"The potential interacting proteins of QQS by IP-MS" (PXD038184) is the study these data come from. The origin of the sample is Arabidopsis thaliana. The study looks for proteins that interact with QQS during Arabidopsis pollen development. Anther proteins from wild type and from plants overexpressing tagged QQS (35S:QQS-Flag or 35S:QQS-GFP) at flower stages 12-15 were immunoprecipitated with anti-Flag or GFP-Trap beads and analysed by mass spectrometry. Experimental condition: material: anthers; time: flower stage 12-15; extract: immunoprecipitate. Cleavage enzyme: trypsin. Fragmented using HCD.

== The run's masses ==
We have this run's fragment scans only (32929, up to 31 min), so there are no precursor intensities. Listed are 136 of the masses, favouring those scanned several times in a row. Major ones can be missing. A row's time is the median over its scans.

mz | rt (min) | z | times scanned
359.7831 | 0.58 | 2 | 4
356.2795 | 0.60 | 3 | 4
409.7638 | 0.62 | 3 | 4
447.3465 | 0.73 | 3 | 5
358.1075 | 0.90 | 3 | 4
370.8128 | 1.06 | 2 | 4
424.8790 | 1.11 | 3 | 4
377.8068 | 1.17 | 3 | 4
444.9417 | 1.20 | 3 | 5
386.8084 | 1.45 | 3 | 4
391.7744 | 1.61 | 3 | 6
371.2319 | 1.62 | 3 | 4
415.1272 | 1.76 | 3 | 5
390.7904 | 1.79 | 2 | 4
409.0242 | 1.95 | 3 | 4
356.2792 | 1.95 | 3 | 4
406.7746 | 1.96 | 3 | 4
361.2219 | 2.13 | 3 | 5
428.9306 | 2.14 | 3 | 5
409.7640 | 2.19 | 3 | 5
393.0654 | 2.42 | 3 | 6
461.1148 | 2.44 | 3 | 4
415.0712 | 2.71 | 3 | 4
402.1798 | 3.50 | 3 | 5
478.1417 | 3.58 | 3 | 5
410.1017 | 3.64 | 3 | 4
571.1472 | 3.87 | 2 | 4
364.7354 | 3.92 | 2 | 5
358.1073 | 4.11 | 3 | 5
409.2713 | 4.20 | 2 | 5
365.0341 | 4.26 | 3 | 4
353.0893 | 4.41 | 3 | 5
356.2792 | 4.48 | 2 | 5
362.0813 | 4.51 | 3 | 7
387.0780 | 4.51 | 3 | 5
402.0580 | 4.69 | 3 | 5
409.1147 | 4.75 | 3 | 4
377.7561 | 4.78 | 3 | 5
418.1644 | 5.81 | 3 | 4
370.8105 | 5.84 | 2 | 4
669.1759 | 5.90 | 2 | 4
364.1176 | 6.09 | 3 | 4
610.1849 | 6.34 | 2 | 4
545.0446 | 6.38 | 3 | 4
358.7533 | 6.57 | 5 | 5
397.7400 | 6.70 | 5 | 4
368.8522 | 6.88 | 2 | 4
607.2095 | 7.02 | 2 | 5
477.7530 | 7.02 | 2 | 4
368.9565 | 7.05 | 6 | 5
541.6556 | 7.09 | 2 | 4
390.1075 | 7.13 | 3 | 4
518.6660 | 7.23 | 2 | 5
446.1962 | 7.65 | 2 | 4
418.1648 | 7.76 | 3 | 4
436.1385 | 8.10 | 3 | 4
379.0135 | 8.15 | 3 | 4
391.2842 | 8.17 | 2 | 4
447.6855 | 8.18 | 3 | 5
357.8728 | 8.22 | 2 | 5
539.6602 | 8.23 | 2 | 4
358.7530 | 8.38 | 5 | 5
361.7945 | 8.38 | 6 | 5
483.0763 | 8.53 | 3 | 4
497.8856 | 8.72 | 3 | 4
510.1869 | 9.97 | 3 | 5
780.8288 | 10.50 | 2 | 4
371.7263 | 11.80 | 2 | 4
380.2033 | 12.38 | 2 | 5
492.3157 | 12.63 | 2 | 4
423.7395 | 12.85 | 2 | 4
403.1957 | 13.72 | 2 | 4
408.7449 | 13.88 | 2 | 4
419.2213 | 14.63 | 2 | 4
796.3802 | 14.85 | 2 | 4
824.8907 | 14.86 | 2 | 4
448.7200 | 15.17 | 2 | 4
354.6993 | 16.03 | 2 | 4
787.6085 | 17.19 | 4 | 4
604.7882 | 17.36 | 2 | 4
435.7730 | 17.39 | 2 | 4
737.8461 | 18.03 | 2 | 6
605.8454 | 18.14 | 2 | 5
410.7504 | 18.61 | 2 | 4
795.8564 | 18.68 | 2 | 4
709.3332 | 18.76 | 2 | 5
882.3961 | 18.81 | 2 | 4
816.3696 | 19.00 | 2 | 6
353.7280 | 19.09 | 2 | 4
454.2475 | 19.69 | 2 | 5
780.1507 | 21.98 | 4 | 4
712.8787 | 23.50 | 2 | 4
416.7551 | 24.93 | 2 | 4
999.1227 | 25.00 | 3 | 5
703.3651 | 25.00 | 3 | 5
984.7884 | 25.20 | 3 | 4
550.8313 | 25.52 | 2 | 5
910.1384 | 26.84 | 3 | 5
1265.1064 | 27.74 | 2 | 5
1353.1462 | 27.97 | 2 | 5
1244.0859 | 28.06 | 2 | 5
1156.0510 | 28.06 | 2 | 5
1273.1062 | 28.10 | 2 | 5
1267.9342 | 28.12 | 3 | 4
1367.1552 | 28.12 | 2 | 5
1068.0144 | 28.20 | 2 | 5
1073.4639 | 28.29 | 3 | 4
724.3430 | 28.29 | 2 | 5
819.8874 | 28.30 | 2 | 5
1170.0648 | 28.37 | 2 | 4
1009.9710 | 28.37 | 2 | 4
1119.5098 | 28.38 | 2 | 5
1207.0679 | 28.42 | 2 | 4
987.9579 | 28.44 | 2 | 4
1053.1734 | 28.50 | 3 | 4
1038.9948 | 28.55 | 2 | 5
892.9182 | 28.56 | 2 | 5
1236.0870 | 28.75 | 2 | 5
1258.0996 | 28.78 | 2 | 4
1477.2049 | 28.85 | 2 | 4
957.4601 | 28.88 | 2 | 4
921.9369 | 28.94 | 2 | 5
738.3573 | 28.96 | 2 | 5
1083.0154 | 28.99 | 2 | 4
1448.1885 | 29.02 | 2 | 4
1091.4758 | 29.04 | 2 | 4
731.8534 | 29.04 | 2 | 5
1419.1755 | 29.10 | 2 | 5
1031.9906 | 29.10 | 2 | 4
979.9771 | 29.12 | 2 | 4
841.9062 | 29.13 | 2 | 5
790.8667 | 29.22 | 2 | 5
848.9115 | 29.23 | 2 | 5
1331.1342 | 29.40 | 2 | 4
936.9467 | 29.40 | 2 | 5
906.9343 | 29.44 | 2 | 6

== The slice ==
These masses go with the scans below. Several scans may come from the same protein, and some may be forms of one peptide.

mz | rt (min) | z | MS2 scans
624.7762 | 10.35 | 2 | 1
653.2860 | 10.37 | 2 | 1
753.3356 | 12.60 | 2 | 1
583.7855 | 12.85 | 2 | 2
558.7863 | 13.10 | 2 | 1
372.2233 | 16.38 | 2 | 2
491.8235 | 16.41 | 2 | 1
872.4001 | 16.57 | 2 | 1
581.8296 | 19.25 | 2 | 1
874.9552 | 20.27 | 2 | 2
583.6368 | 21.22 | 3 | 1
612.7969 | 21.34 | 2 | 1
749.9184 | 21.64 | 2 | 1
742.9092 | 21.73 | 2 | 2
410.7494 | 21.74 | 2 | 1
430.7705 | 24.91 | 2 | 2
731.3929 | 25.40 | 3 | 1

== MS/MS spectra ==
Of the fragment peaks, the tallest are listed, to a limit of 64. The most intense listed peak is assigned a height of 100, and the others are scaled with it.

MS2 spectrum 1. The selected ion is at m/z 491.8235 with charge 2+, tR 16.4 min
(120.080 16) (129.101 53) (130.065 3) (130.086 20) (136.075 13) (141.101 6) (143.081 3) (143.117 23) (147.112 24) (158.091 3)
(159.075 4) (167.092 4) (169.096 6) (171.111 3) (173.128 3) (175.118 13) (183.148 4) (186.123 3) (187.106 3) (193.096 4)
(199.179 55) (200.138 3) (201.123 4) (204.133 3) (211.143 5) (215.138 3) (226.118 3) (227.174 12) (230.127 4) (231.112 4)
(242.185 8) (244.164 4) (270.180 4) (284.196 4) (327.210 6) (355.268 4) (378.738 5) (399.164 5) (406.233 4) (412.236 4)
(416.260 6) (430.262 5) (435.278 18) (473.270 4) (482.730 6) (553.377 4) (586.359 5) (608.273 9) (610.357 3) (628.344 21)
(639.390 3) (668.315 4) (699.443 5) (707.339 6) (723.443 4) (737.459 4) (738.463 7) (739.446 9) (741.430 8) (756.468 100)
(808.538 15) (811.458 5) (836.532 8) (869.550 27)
Likeliest peptide: LLGLRPSVK
How sure: secure, 99%
Protein: Chalcone synthase (CHS, P13114)
Assignments:
* 756.468 = y7
* 199.179 = a2
* 129.101 = y1-H2O
* 869.550 = y8
* 147.112 = y1
* 143.117 = int LG-CO
* 130.086 = y1-NH3
* 435.278 = y8++
* 808.538 = a8
* 227.174 = b2
* 739.446 = y7-NH3
* 836.532 = b8
* 738.463 = y7-H2O
* 327.210 = int GLR
* 169.096 = int SV-H2O
* 586.359 = y5
* 699.443 = y6
* 430.262 = y4
* 378.738 = y7++
* 737.459 = b7
* 284.196 = b3
* 553.377 = b5
* 187.106 = int SV
* 171.111 = int LG

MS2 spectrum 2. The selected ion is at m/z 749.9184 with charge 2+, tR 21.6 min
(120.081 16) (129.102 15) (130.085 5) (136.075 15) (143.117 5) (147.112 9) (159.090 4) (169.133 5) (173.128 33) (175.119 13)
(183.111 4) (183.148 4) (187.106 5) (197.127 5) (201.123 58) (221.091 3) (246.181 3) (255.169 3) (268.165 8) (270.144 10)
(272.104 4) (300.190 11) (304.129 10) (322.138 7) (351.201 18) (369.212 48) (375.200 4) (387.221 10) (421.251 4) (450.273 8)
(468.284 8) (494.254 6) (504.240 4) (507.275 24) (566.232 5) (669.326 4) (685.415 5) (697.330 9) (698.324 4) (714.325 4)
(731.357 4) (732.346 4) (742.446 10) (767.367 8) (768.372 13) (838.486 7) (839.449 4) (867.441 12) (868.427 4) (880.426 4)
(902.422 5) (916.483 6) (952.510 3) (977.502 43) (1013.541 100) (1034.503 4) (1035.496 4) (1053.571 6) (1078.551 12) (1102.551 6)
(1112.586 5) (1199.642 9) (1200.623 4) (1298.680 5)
Likeliest peptide: TVVSVPC[Propionamide]GPSALAVK
How sure: probable, 90%
Protein: Fructose-bisphosphate aldolase 3, chloroplastic (FBA3, Q9ZU52)
Assignments:
* 1013.541 = y10
* 201.123 = b2
* 369.212 = b4-H2O
* 173.128 = a2
* 507.275 = y10++
* 129.102 = y1-H2O
* 300.190 = b3
* 387.221 = b4
* 742.446 = y8
* 1199.642 = y12
* 147.112 = y1
* 468.284 = b5-H2O
* 916.483 = y9
* 685.415 = y7
* 187.106 = int VS
* 197.127 = int VP
* 169.133 = int VP-CO
* 130.085 = y1-NH3
* 183.111 = b2-H2O
* 272.104 = int PC[Propionamide]
* 246.181 = y2

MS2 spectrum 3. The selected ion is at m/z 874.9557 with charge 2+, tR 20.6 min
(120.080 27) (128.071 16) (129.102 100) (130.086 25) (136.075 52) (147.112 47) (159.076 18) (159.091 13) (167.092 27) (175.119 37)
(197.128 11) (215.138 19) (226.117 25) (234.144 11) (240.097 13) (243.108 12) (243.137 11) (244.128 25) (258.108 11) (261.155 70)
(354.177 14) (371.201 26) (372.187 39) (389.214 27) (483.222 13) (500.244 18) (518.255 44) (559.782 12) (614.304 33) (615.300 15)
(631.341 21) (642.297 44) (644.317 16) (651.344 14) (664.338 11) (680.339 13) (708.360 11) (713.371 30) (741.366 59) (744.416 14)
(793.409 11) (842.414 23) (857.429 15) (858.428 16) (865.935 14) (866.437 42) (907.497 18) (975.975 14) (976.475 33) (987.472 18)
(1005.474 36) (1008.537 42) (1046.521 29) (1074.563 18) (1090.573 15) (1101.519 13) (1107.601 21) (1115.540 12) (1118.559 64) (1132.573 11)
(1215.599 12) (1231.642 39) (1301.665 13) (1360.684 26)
Likeliest peptide: YGLNH[Carbamidomethyl]VTYLIEQNK
How sure: probable, 90%
Protein: Large ribosomal subunit protein eL8y (RPL7AB, Q9LZH9) (or a close relative)
Assignments:
* 129.102 = y1-H2O
* 261.155 = y2
* 1118.559 = b9
* 741.366 = b6
* 136.075 = Y immonium
* 147.112 = y1
* 518.255 = y4
* 642.297 = b5
* 866.437 = parent-NH3++
* 1008.537 = y8
* 372.187 = y3-NH3
* 1231.642 = b10
* 1005.474 = b8
* 614.304 = a5
* 713.371 = a6
* 389.214 = y3
* 371.201 = y3-H2O
* 1360.684 = b11
* 244.128 = y2-NH3
* 130.086 = y1-NH3
* 842.414 = b7
* 1107.601 = y9
* 631.341 = y5
* 500.244 = y4-H2O
* 987.472 = b8-H2O
* 1090.573 = y9-NH3
* 651.344 = y10++
* 744.416 = y6
* 240.097 = int EQ-H2O
* 559.782 = b9++
* 243.108 = int QN
* 708.360 = y11++
* 258.108 = int EQ

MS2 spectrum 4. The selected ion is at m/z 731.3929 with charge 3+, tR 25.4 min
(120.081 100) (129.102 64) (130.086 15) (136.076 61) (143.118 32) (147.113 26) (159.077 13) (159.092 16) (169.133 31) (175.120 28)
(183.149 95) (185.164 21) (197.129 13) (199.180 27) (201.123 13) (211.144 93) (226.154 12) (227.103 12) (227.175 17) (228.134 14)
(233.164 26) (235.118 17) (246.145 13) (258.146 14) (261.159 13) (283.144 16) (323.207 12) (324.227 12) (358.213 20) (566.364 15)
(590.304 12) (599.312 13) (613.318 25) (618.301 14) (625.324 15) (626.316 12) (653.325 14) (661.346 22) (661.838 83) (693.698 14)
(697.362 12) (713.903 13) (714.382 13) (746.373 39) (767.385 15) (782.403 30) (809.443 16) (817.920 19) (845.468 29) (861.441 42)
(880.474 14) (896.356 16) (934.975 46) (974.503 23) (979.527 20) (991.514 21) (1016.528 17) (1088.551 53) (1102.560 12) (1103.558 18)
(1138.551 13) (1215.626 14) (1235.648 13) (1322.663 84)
Likeliest peptide: IPLFSAAGLPHNEIAAQIC[Propionamide]R
How sure: favoured, 70%
Protein: V-type proton ATPase subunit B3 (VHA-B3, Q8W4E2) (or a close relative), if the peptide is right
Assignments:
* 120.081 = F immonium
* 183.149 = a2
* 211.144 = b2
* 1322.663 = y11
* 661.838 = y11++
* 1088.551 = y9
* 934.975 = y17++
* 861.441 = y16++
* 782.403 = y14++
* 845.468 = y7
* 175.120 = y1
* 233.164 = int LF-CO
* 613.318 = y10++
* 974.503 = y8
* 661.346 = y5
* 991.514 = y18++
* 358.213 = int PLF
* 817.920 = y15++
* 235.118 = int PH
* 653.325 = y11-NH3++
* 693.698 = y19+++
* 159.077 = int SA
* 261.159 = int LF
* 324.227 = b3
* 590.304 = y4

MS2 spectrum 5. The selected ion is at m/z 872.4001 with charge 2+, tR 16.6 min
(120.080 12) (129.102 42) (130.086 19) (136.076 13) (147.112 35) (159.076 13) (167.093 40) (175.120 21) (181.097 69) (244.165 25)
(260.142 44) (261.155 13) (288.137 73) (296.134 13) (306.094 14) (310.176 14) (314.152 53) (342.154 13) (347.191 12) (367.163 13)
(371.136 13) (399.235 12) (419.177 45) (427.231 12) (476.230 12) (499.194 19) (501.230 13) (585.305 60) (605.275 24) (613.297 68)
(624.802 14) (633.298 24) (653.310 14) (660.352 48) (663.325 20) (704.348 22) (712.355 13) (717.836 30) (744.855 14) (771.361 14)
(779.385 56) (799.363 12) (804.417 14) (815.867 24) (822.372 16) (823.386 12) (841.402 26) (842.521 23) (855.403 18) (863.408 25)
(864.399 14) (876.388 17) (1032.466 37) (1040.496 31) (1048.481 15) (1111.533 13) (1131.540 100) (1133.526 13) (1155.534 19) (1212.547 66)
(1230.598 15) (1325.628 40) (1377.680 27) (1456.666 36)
Likeliest peptide: IC[Propionamide]MLGDAQHVEEAEK
How sure: probable, 90%
Protein: Large ribosomal subunit protein uL1z (RPL10AA, Q8VZB9) (or a close relative)
Assignments:
* 288.137 = b2
* 1212.547 = y11
* 419.177 = b3
* 260.142 = a2
* 129.102 = y1-H2O
* 1325.628 = y12
* 1456.666 = y13
* 147.112 = y1
* 1040.496 = y9
* 841.402 = y7
* 605.275 = y5
* 815.867 = y14++
* 704.348 = y6
* 663.325 = y12++
* 130.086 = y1-NH3
* 1155.534 = y10
* 347.191 = y3
* 823.386 = y7-H2O
* 476.230 = y4

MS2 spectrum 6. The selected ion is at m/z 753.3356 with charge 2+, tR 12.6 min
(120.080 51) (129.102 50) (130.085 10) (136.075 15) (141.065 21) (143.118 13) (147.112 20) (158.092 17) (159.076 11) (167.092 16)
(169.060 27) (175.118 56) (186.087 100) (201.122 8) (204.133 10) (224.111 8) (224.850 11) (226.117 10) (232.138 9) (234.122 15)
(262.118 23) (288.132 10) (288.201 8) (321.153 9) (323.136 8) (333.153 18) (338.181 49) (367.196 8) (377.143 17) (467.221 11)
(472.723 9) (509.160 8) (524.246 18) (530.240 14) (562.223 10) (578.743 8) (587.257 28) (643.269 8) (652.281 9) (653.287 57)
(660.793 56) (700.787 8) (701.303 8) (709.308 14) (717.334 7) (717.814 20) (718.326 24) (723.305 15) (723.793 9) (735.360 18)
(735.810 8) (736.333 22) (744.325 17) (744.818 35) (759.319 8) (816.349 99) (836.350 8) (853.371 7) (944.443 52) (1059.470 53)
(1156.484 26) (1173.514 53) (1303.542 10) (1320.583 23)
Likeliest peptide: ANFNDKYEE[Carbamidomethyl]YR
How sure: uncertain, 50%
Runners-up: ANFNDKYE[Carbamidomethyl]EYR [outside chance, 25%]
These differ only in where the modification sits.
Protein: Large ribosomal subunit protein eL8y (RPL7AB, Q9LZH9) (or a close relative), if the peptide is right
Assignments under the best match:
* 186.087 = b2
* 816.349 = y5
* 653.287 = y4
* 660.793 = y9++
* 175.118 = y1
* 1059.470 = y7
* 1173.514 = y8
* 944.443 = y6
* 120.080 = F immonium
* 338.181 = y2
* 744.818 = parent-NH3++
* 587.257 = y8++
* 169.060 = b2-NH3
* 1156.484 = y8-NH3
* 262.118 = int NF
* 1320.583 = y9
* 717.814 = y10++
* 524.246 = y3
* 333.153 = b3
* 744.325 = parent-H2O++
* 377.143 = int FND
* 158.092 = a2
* 136.075 = Y immonium
* 234.122 = int NF-CO
* 530.240 = y7++
* 709.308 = y10-NH3++
* 1303.542 = y9-NH3
* 562.223 = b5
* 472.723 = y6++
* 652.281 = y9-NH3++
* 321.153 = y2-NH3
* 578.743 = y8-NH3++
* 836.350 = b7-NH3

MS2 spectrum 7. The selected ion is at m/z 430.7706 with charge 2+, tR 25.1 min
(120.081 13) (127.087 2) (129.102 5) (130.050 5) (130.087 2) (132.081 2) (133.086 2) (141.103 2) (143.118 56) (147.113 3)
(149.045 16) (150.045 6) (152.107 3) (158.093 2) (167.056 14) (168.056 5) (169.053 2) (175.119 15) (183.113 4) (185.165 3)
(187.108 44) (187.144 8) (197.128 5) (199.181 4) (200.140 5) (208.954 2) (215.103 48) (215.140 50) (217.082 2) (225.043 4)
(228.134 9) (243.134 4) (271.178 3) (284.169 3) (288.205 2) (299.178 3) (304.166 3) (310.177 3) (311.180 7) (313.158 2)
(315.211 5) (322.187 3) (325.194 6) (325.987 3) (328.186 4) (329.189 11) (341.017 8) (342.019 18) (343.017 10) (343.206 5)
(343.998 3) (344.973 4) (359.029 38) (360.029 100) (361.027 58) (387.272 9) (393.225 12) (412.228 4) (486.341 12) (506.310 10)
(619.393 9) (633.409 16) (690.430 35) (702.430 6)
Likeliest peptide: [Carbamidomethyl]-LGFVVLR
How sure: probable, 85%
Protein: Aspartate--tRNA ligase 2, cytoplasmic (IBI1, Q9M084)
Assignments:
* 143.118 = a1
* 690.430 = y6
* 633.409 = y5
* 175.119 = y1
* 120.081 = F immonium
* 486.341 = y4
* 387.272 = y3
* 228.134 = b2
* 200.140 = a2
* 304.166 = int GFV
* 271.178 = y2-NH3
* 158.093 = y1-NH3
* 288.205 = y2

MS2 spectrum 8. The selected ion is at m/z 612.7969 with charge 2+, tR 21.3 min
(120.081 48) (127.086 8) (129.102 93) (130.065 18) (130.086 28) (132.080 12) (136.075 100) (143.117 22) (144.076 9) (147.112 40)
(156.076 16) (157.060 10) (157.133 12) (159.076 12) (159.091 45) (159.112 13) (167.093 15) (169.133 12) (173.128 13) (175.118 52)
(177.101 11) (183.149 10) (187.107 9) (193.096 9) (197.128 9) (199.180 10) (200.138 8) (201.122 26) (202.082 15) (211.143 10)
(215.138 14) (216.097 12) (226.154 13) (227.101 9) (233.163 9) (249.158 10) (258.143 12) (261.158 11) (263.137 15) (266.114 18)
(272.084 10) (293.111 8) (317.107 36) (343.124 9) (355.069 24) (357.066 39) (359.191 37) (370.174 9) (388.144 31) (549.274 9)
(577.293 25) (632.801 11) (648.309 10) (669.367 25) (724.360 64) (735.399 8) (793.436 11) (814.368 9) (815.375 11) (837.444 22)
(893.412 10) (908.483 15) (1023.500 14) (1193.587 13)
Likeliest peptide: [Carbamidomethyl]-SGDAIFSSIDR
How sure: favoured, 65%
Protein: Trafficking protein particle complex subunit (TRAPPC3, F4K1U5), if the peptide is right
Assignments:
* 724.360 = y6
* 175.118 = y1
* 120.081 = F immonium
* 317.107 = b3
* 388.144 = b4
* 577.293 = y5
* 837.444 = y7
* 202.082 = b2
* 908.483 = y8
* 1023.500 = y9

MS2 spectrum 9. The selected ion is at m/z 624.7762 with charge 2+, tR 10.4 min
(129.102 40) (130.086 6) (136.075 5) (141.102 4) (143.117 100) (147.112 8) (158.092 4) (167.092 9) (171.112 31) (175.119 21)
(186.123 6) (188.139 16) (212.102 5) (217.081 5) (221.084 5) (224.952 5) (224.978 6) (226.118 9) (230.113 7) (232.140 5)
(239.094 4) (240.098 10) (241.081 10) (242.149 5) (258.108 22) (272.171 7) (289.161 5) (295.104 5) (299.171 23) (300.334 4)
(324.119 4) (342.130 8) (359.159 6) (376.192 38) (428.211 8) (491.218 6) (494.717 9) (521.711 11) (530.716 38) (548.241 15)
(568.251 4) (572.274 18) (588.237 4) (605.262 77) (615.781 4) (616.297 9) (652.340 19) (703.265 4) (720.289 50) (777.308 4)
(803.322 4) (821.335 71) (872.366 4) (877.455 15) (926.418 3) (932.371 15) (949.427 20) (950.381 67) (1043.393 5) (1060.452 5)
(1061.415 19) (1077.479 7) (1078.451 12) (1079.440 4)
Likeliest peptide: GLQETDGGDSNR
How sure: secure, 99%
Protein: Beta-D-xylosidase 4 (BXL4, Q9FLG1)
Assignments:
* 143.117 = a2
* 605.262 = y6
* 821.335 = y8
* 950.381 = y9
* 720.289 = y7
* 376.192 = y3
* 530.716 = y10-H2O++
* 171.112 = b2
* 299.171 = b3
* 258.108 = int QE
* 175.119 = y1
* 1061.415 = y10-NH3
* 932.371 = y9-H2O
* 548.241 = y5
* 240.098 = int QE-H2O
* 428.211 = b4
* 230.113 = int QE-CO
* 491.218 = y4
* 242.149 = int LQ
* 289.161 = y2
* 217.081 = int TD
* 803.322 = y8-H2O
* 703.265 = y7-NH3
* 588.237 = y6-NH3
* 158.092 = y1-NH3

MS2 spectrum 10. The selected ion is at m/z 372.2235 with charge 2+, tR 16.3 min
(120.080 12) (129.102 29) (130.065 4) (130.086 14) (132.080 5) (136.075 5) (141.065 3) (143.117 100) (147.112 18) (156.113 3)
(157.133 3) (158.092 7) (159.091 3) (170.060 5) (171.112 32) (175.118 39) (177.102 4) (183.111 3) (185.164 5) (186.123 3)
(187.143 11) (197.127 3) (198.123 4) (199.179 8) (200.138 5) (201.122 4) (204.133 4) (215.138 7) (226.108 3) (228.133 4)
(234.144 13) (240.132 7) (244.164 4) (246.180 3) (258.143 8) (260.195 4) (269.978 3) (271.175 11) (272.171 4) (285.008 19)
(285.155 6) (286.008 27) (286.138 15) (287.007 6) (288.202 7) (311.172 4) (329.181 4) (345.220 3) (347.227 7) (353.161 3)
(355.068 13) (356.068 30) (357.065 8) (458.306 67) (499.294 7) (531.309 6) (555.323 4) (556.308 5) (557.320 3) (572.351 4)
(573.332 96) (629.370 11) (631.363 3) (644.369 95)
Likeliest peptide: VADGLLR
How sure: favoured, 75%
Assignments:
* 143.117 = a2
* 573.332 = y5
* 644.369 = y6
* 458.306 = y4
* 175.118 = y1
* 171.112 = b2
* 286.138 = b3
* 271.175 = y2-NH3
* 258.143 = a3
* 288.202 = y2
* 158.092 = y1-NH3
* 556.308 = y5-NH3
* 555.323 = y5-H2O

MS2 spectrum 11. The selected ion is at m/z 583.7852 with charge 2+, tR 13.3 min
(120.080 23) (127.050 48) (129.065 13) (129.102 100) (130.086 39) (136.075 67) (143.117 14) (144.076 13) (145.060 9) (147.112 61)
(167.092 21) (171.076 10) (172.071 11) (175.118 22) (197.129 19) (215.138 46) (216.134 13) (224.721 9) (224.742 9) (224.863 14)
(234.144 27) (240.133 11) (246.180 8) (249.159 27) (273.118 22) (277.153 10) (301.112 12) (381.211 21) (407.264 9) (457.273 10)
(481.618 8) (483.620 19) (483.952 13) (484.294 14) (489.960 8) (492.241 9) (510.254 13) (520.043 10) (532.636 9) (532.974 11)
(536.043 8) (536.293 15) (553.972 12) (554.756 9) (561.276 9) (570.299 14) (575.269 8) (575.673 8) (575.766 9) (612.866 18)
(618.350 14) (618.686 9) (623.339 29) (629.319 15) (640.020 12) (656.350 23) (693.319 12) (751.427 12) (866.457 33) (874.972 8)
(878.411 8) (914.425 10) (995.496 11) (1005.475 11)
Likeliest peptide: [Carbamidomethyl]-NEDKLEFSK
How sure: probable, 90%
Protein: Large ribosomal subunit protein eL8y (RPL7AB, Q9LZH9) (or a close relative)
Assignments:
* 129.102 = y1-H2O
* 147.112 = y1
* 130.086 = y1-NH3
* 866.457 = y7
* 623.339 = y5
* 234.144 = y2
* 120.080 = F immonium
* 273.118 = a2
* 381.211 = y3
* 144.076 = a1
* 216.134 = y2-H2O
* 510.254 = y4
* 301.112 = b2
* 751.427 = y6
* 172.071 = b1
* 995.496 = y8
* 492.241 = y4-H2O
* 575.766 = parent-NH3++ isotope
* 575.269 = parent-NH3++

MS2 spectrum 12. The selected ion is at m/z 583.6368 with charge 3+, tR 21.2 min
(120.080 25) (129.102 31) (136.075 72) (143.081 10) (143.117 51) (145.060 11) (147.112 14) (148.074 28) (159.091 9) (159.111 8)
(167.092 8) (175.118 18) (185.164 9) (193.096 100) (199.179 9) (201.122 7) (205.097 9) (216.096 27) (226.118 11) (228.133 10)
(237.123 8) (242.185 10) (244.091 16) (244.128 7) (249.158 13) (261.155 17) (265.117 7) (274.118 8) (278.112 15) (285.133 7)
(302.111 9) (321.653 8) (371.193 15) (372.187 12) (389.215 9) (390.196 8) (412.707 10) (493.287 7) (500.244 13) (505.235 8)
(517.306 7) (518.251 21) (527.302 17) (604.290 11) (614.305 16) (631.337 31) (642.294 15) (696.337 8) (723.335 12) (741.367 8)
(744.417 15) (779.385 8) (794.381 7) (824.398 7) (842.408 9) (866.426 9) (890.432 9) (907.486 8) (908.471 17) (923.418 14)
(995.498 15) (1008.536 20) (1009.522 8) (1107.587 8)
Same neutral mass as scan 3, in a different charge state. A modification may sit on another residue here, which would move the fragments between the two sites. The peaks in common include scan 3's y1, y2, y3, y4, y5, y6, y8 and y9.
Likeliest peptide: [Carbamidomethyl]-YGLNHVTYLIEQNK
How sure: favoured, 70%
Protein: Large ribosomal subunit protein eL8y (RPL7AB, Q9LZH9) (or a close relative), if the peptide is right
Assignments:
* 193.096 = a1
* 136.075 = Y immonium
* 631.337 = y5
* 129.102 = y1-H2O
* 518.251 = y4
* 1008.536 = y8
* 261.155 = y2
* 614.305 = y5-NH3
* 642.294 = b5
* 278.112 = b2
* 744.417 = y6
* 371.193 = b6++
* 147.112 = y1
* 500.244 = y4-H2O
* 372.187 = y3-NH3
* 412.707 = b7-H2O++
* 228.133 = int LN
* 389.215 = y3
* 842.408 = b7
* 741.367 = b6
* 505.235 = b4
* 237.123 = int TY-CO
* 321.653 = b5++
* 1107.587 = y9
* 907.486 = y7
* 824.398 = b7-H2O
* 201.122 = int VT
* 244.128 = y2-NH3
* 265.117 = int TY

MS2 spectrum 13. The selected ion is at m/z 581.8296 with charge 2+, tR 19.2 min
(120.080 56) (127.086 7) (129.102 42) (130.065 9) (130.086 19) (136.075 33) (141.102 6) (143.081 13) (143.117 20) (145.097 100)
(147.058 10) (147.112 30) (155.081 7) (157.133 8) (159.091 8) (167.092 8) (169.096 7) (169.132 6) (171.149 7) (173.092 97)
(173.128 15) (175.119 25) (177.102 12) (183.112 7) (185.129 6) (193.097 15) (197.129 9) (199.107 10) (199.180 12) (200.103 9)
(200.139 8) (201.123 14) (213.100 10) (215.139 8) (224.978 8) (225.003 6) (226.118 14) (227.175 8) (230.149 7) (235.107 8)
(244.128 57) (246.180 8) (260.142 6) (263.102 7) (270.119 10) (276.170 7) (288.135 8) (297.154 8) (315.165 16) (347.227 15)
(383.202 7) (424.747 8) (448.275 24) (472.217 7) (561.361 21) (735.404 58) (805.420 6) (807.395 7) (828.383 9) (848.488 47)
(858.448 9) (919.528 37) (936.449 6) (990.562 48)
Likeliest peptide: TAAALC[Propionamide]LTTVK
How sure: probable, 90%
Protein: Large ribosomal subunit protein eL8y (RPL7AB, Q9LZH9)
Assignments:
* 145.097 = a2
* 173.092 = b2
* 735.404 = y6
* 244.128 = b3
* 990.562 = y9
* 848.488 = y7
* 129.102 = y1-H2O
* 919.528 = y8
* 147.112 = y1
* 448.275 = y4
* 561.361 = y5
* 130.086 = y1-NH3
* 315.165 = b4
* 173.128 = int TV-CO
* 347.227 = y3
* 201.123 = int TV
* 226.118 = b3-H2O
* 143.081 = int AA
* 197.129 = int LT-H2O
* 288.135 = int LC[Propionamide]
* 424.747 = y7++
* 297.154 = b4-H2O
* 157.133 = int AL-CO
* 246.180 = y2
* 215.139 = int LT
* 155.081 = b2-H2O
* 183.112 = int TV-H2O
* 260.142 = int LC[Propionamide]-CO
* 185.129 = int AL

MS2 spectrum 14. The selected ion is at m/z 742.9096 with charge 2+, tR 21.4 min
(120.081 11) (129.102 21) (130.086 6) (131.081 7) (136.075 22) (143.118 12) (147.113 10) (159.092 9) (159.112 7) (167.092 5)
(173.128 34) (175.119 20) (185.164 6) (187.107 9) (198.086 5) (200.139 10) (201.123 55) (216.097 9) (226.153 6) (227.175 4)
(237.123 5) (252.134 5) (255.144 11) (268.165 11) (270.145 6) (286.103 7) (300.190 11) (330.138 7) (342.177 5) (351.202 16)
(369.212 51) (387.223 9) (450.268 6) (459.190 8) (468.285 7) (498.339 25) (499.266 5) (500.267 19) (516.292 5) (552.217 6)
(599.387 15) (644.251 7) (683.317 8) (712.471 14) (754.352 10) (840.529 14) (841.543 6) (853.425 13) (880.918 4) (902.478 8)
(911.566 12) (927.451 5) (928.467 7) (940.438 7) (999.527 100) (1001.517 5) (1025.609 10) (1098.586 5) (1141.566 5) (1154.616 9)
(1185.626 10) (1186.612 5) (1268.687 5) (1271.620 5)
Compared with scan 2, this peptide measures about 14.02 Da lighter. Recurring here: scan 2's b2, b3, b4 and y1. Shifted by that mass, divided by the ion's charge: scan 2's y9 to 902.478, y10 to 999.527, y10++ to 500.267, y12 to 1185.626.
Likeliest peptide: TVVSVPC[Carbamidomethyl]GPSALAVK
How sure: probable, 90%
Protein: Fructose-bisphosphate aldolase 3, chloroplastic (FBA3, Q9ZU52)
Assignments:
* 999.527 = y10
* 201.123 = b2
* 369.212 = b4-H2O
* 173.128 = a2
* 129.102 = y1-H2O
* 500.267 = y10++
* 300.190 = b3
* 147.113 = y1
* 1185.626 = y12
* 387.223 = b4
* 187.107 = int VS
* 902.478 = y9
* 468.285 = b5-H2O
* 159.112 = int VS-CO
* 130.086 = y1-NH3
* 1098.586 = y11

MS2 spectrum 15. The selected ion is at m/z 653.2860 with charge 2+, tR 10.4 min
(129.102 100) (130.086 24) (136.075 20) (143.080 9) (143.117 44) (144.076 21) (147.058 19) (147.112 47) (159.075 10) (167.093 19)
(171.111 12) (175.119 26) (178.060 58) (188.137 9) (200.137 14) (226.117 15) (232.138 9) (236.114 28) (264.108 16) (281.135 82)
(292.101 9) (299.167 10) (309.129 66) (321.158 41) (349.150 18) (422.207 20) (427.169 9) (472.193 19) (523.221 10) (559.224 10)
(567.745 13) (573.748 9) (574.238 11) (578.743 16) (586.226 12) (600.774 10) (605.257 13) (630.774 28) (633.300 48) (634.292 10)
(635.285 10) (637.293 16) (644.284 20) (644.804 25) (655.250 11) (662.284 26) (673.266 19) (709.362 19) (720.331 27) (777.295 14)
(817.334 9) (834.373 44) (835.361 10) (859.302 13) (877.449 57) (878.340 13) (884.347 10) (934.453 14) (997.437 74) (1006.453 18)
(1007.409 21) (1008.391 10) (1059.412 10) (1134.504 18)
Likeliest peptide: GLQETDGGD[Carbamidomethyl]SNR
How sure: outside chance, 35%
Protein: Beta-D-xylosidase 4 (BXL4, Q9FLG1), if the peptide is right
Assignments:
* 143.117 = a2
* 662.284 = y6
* 175.119 = y1
* 1007.409 = y9
* 644.284 = b6
* 777.295 = y7
* 878.340 = y8
* 605.257 = y5
* 171.111 = b2
* 559.224 = y10-H2O++
* 299.167 = b3

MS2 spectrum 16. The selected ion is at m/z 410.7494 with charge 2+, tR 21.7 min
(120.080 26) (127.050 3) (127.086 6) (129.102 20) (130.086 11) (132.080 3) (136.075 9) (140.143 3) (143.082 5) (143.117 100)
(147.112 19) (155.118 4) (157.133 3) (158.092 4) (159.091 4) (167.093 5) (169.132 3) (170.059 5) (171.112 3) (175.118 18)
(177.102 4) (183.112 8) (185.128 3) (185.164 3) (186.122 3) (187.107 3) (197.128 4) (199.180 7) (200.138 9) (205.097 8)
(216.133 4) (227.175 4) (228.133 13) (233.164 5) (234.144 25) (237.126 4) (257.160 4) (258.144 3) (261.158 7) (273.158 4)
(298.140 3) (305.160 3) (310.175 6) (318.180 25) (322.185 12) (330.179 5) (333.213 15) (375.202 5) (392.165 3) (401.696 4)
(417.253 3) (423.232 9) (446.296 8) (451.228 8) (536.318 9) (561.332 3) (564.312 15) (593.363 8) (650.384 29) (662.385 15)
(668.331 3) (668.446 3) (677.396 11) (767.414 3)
Likeliest peptide: [Carbamidomethyl]-IGFLVSK
How sure: probable, 90%
Protein: Beta-D-xylosidase 4 (BXL4, Q9FLG1)
Assignments:
* 143.117 = a1
* 650.384 = y6
* 120.080 = F immonium
* 234.144 = y2
* 318.180 = int GFL
* 129.102 = y1-H2O
* 147.112 = y1
* 333.213 = y3
* 228.133 = b2
* 130.086 = y1-NH3
* 200.138 = a2
* 205.097 = int GF
* 593.363 = y5
* 446.296 = y4
* 261.158 = int FL
* 375.202 = b3
* 233.164 = int FL-CO
* 216.133 = y2-H2O
* 177.102 = int GF-CO
* 187.107 = int VS
* 171.112 = b1

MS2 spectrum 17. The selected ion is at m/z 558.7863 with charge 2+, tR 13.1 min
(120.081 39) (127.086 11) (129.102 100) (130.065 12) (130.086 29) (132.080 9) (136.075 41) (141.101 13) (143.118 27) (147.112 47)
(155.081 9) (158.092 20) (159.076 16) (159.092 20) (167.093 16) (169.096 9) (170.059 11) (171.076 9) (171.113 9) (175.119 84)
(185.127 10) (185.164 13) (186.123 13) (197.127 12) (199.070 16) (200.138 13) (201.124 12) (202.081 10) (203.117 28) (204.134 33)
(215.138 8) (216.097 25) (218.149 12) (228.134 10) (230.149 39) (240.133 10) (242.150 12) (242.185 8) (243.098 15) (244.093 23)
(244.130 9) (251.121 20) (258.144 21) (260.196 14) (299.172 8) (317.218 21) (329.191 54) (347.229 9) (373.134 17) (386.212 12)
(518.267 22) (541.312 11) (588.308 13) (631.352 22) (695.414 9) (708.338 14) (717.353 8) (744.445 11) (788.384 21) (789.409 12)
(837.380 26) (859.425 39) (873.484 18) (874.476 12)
Likeliest peptide: [Carbamidomethyl]-GEEIISGAQR
How sure: uncertain, 55%
Runners-up: GE[Carbamidomethyl]EIISGAQR [outside chance, 20%]
These differ only in where the modification sits.
Protein: Aspartate--tRNA ligase 2, cytoplasmic (IBI1, Q9M084), if the peptide is right
Assignments under the best match:
* 175.119 = y1
* 216.097 = a2
* 244.093 = b2
* 631.352 = y6
* 518.267 = y5
* 258.144 = int ISG
* 158.092 = y1-NH3
* 251.121 = y5-NH3++
* 873.484 = y8
* 373.134 = b3
* 744.445 = y7
* 240.133 = int ISG-H2O

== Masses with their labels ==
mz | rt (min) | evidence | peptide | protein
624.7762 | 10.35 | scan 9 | GLQETDGGDSNR | BXL4
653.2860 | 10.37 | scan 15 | GLQETDGGD[Carbamidomethyl]SNR (only a guess) | BXL4, if the peptide is right
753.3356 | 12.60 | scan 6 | ANFNDKYEE[Carbamidomethyl]YR (only a guess) | RPL7AB (or a close relative), if the peptide is right
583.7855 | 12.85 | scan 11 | [Carbamidomethyl]-NEDKLEFSK | RPL7AB (or a close relative)
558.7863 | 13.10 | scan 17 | [Carbamidomethyl]-GEEIISGAQR (uncertain) | IBI1, if the peptide is right
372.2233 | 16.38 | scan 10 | VADGLLR (uncertain) | -
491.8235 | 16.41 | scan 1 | LLGLRPSVK | CHS
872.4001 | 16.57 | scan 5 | IC[Propionamide]MLGDAQHVEEAEK | RPL10AA (or a close relative)
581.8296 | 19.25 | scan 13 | TAAALC[Propionamide]LTTVK | RPL7AB
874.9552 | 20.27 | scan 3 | YGLNH[Carbamidomethyl]VTYLIEQNK | RPL7AB (or a close relative)
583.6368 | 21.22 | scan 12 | [Carbamidomethyl]-YGLNHVTYLIEQNK (uncertain) | RPL7AB (or a close relative), if the peptide is right
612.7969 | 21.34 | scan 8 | [Carbamidomethyl]-SGDAIFSSIDR (uncertain) | TRAPPC3, if the peptide is right
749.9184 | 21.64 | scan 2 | TVVSVPC[Propionamide]GPSALAVK | FBA3
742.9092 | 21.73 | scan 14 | TVVSVPC[Carbamidomethyl]GPSALAVK | FBA3
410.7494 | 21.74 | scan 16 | [Carbamidomethyl]-IGFLVSK | BXL4
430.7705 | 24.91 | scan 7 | [Carbamidomethyl]-LGFVVLR | IBI1
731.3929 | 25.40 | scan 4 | IPLFSAAGLPHNEIAAQIC[Propionamide]R (uncertain) | VHA-B3 (or a close relative), if the peptide is right

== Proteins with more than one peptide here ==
- Scans 3, 11 and 13: 3 peptides of Large ribosomal subunit protein eL8y (RPL7AB, Q9LZH9). These scans cover residues 128-141 and 188-207 of its 256 residues. 2 of the peptides could also come from a close relative. Scans 6 and 12 may belong here too.
- Scans 9 and 16: 2 peptides of Beta-D-xylosidase 4 (BXL4, Q9FLG1). These scans cover residues 83-89 and 206-217 of its 784 residues. Scan 15 may belong here too.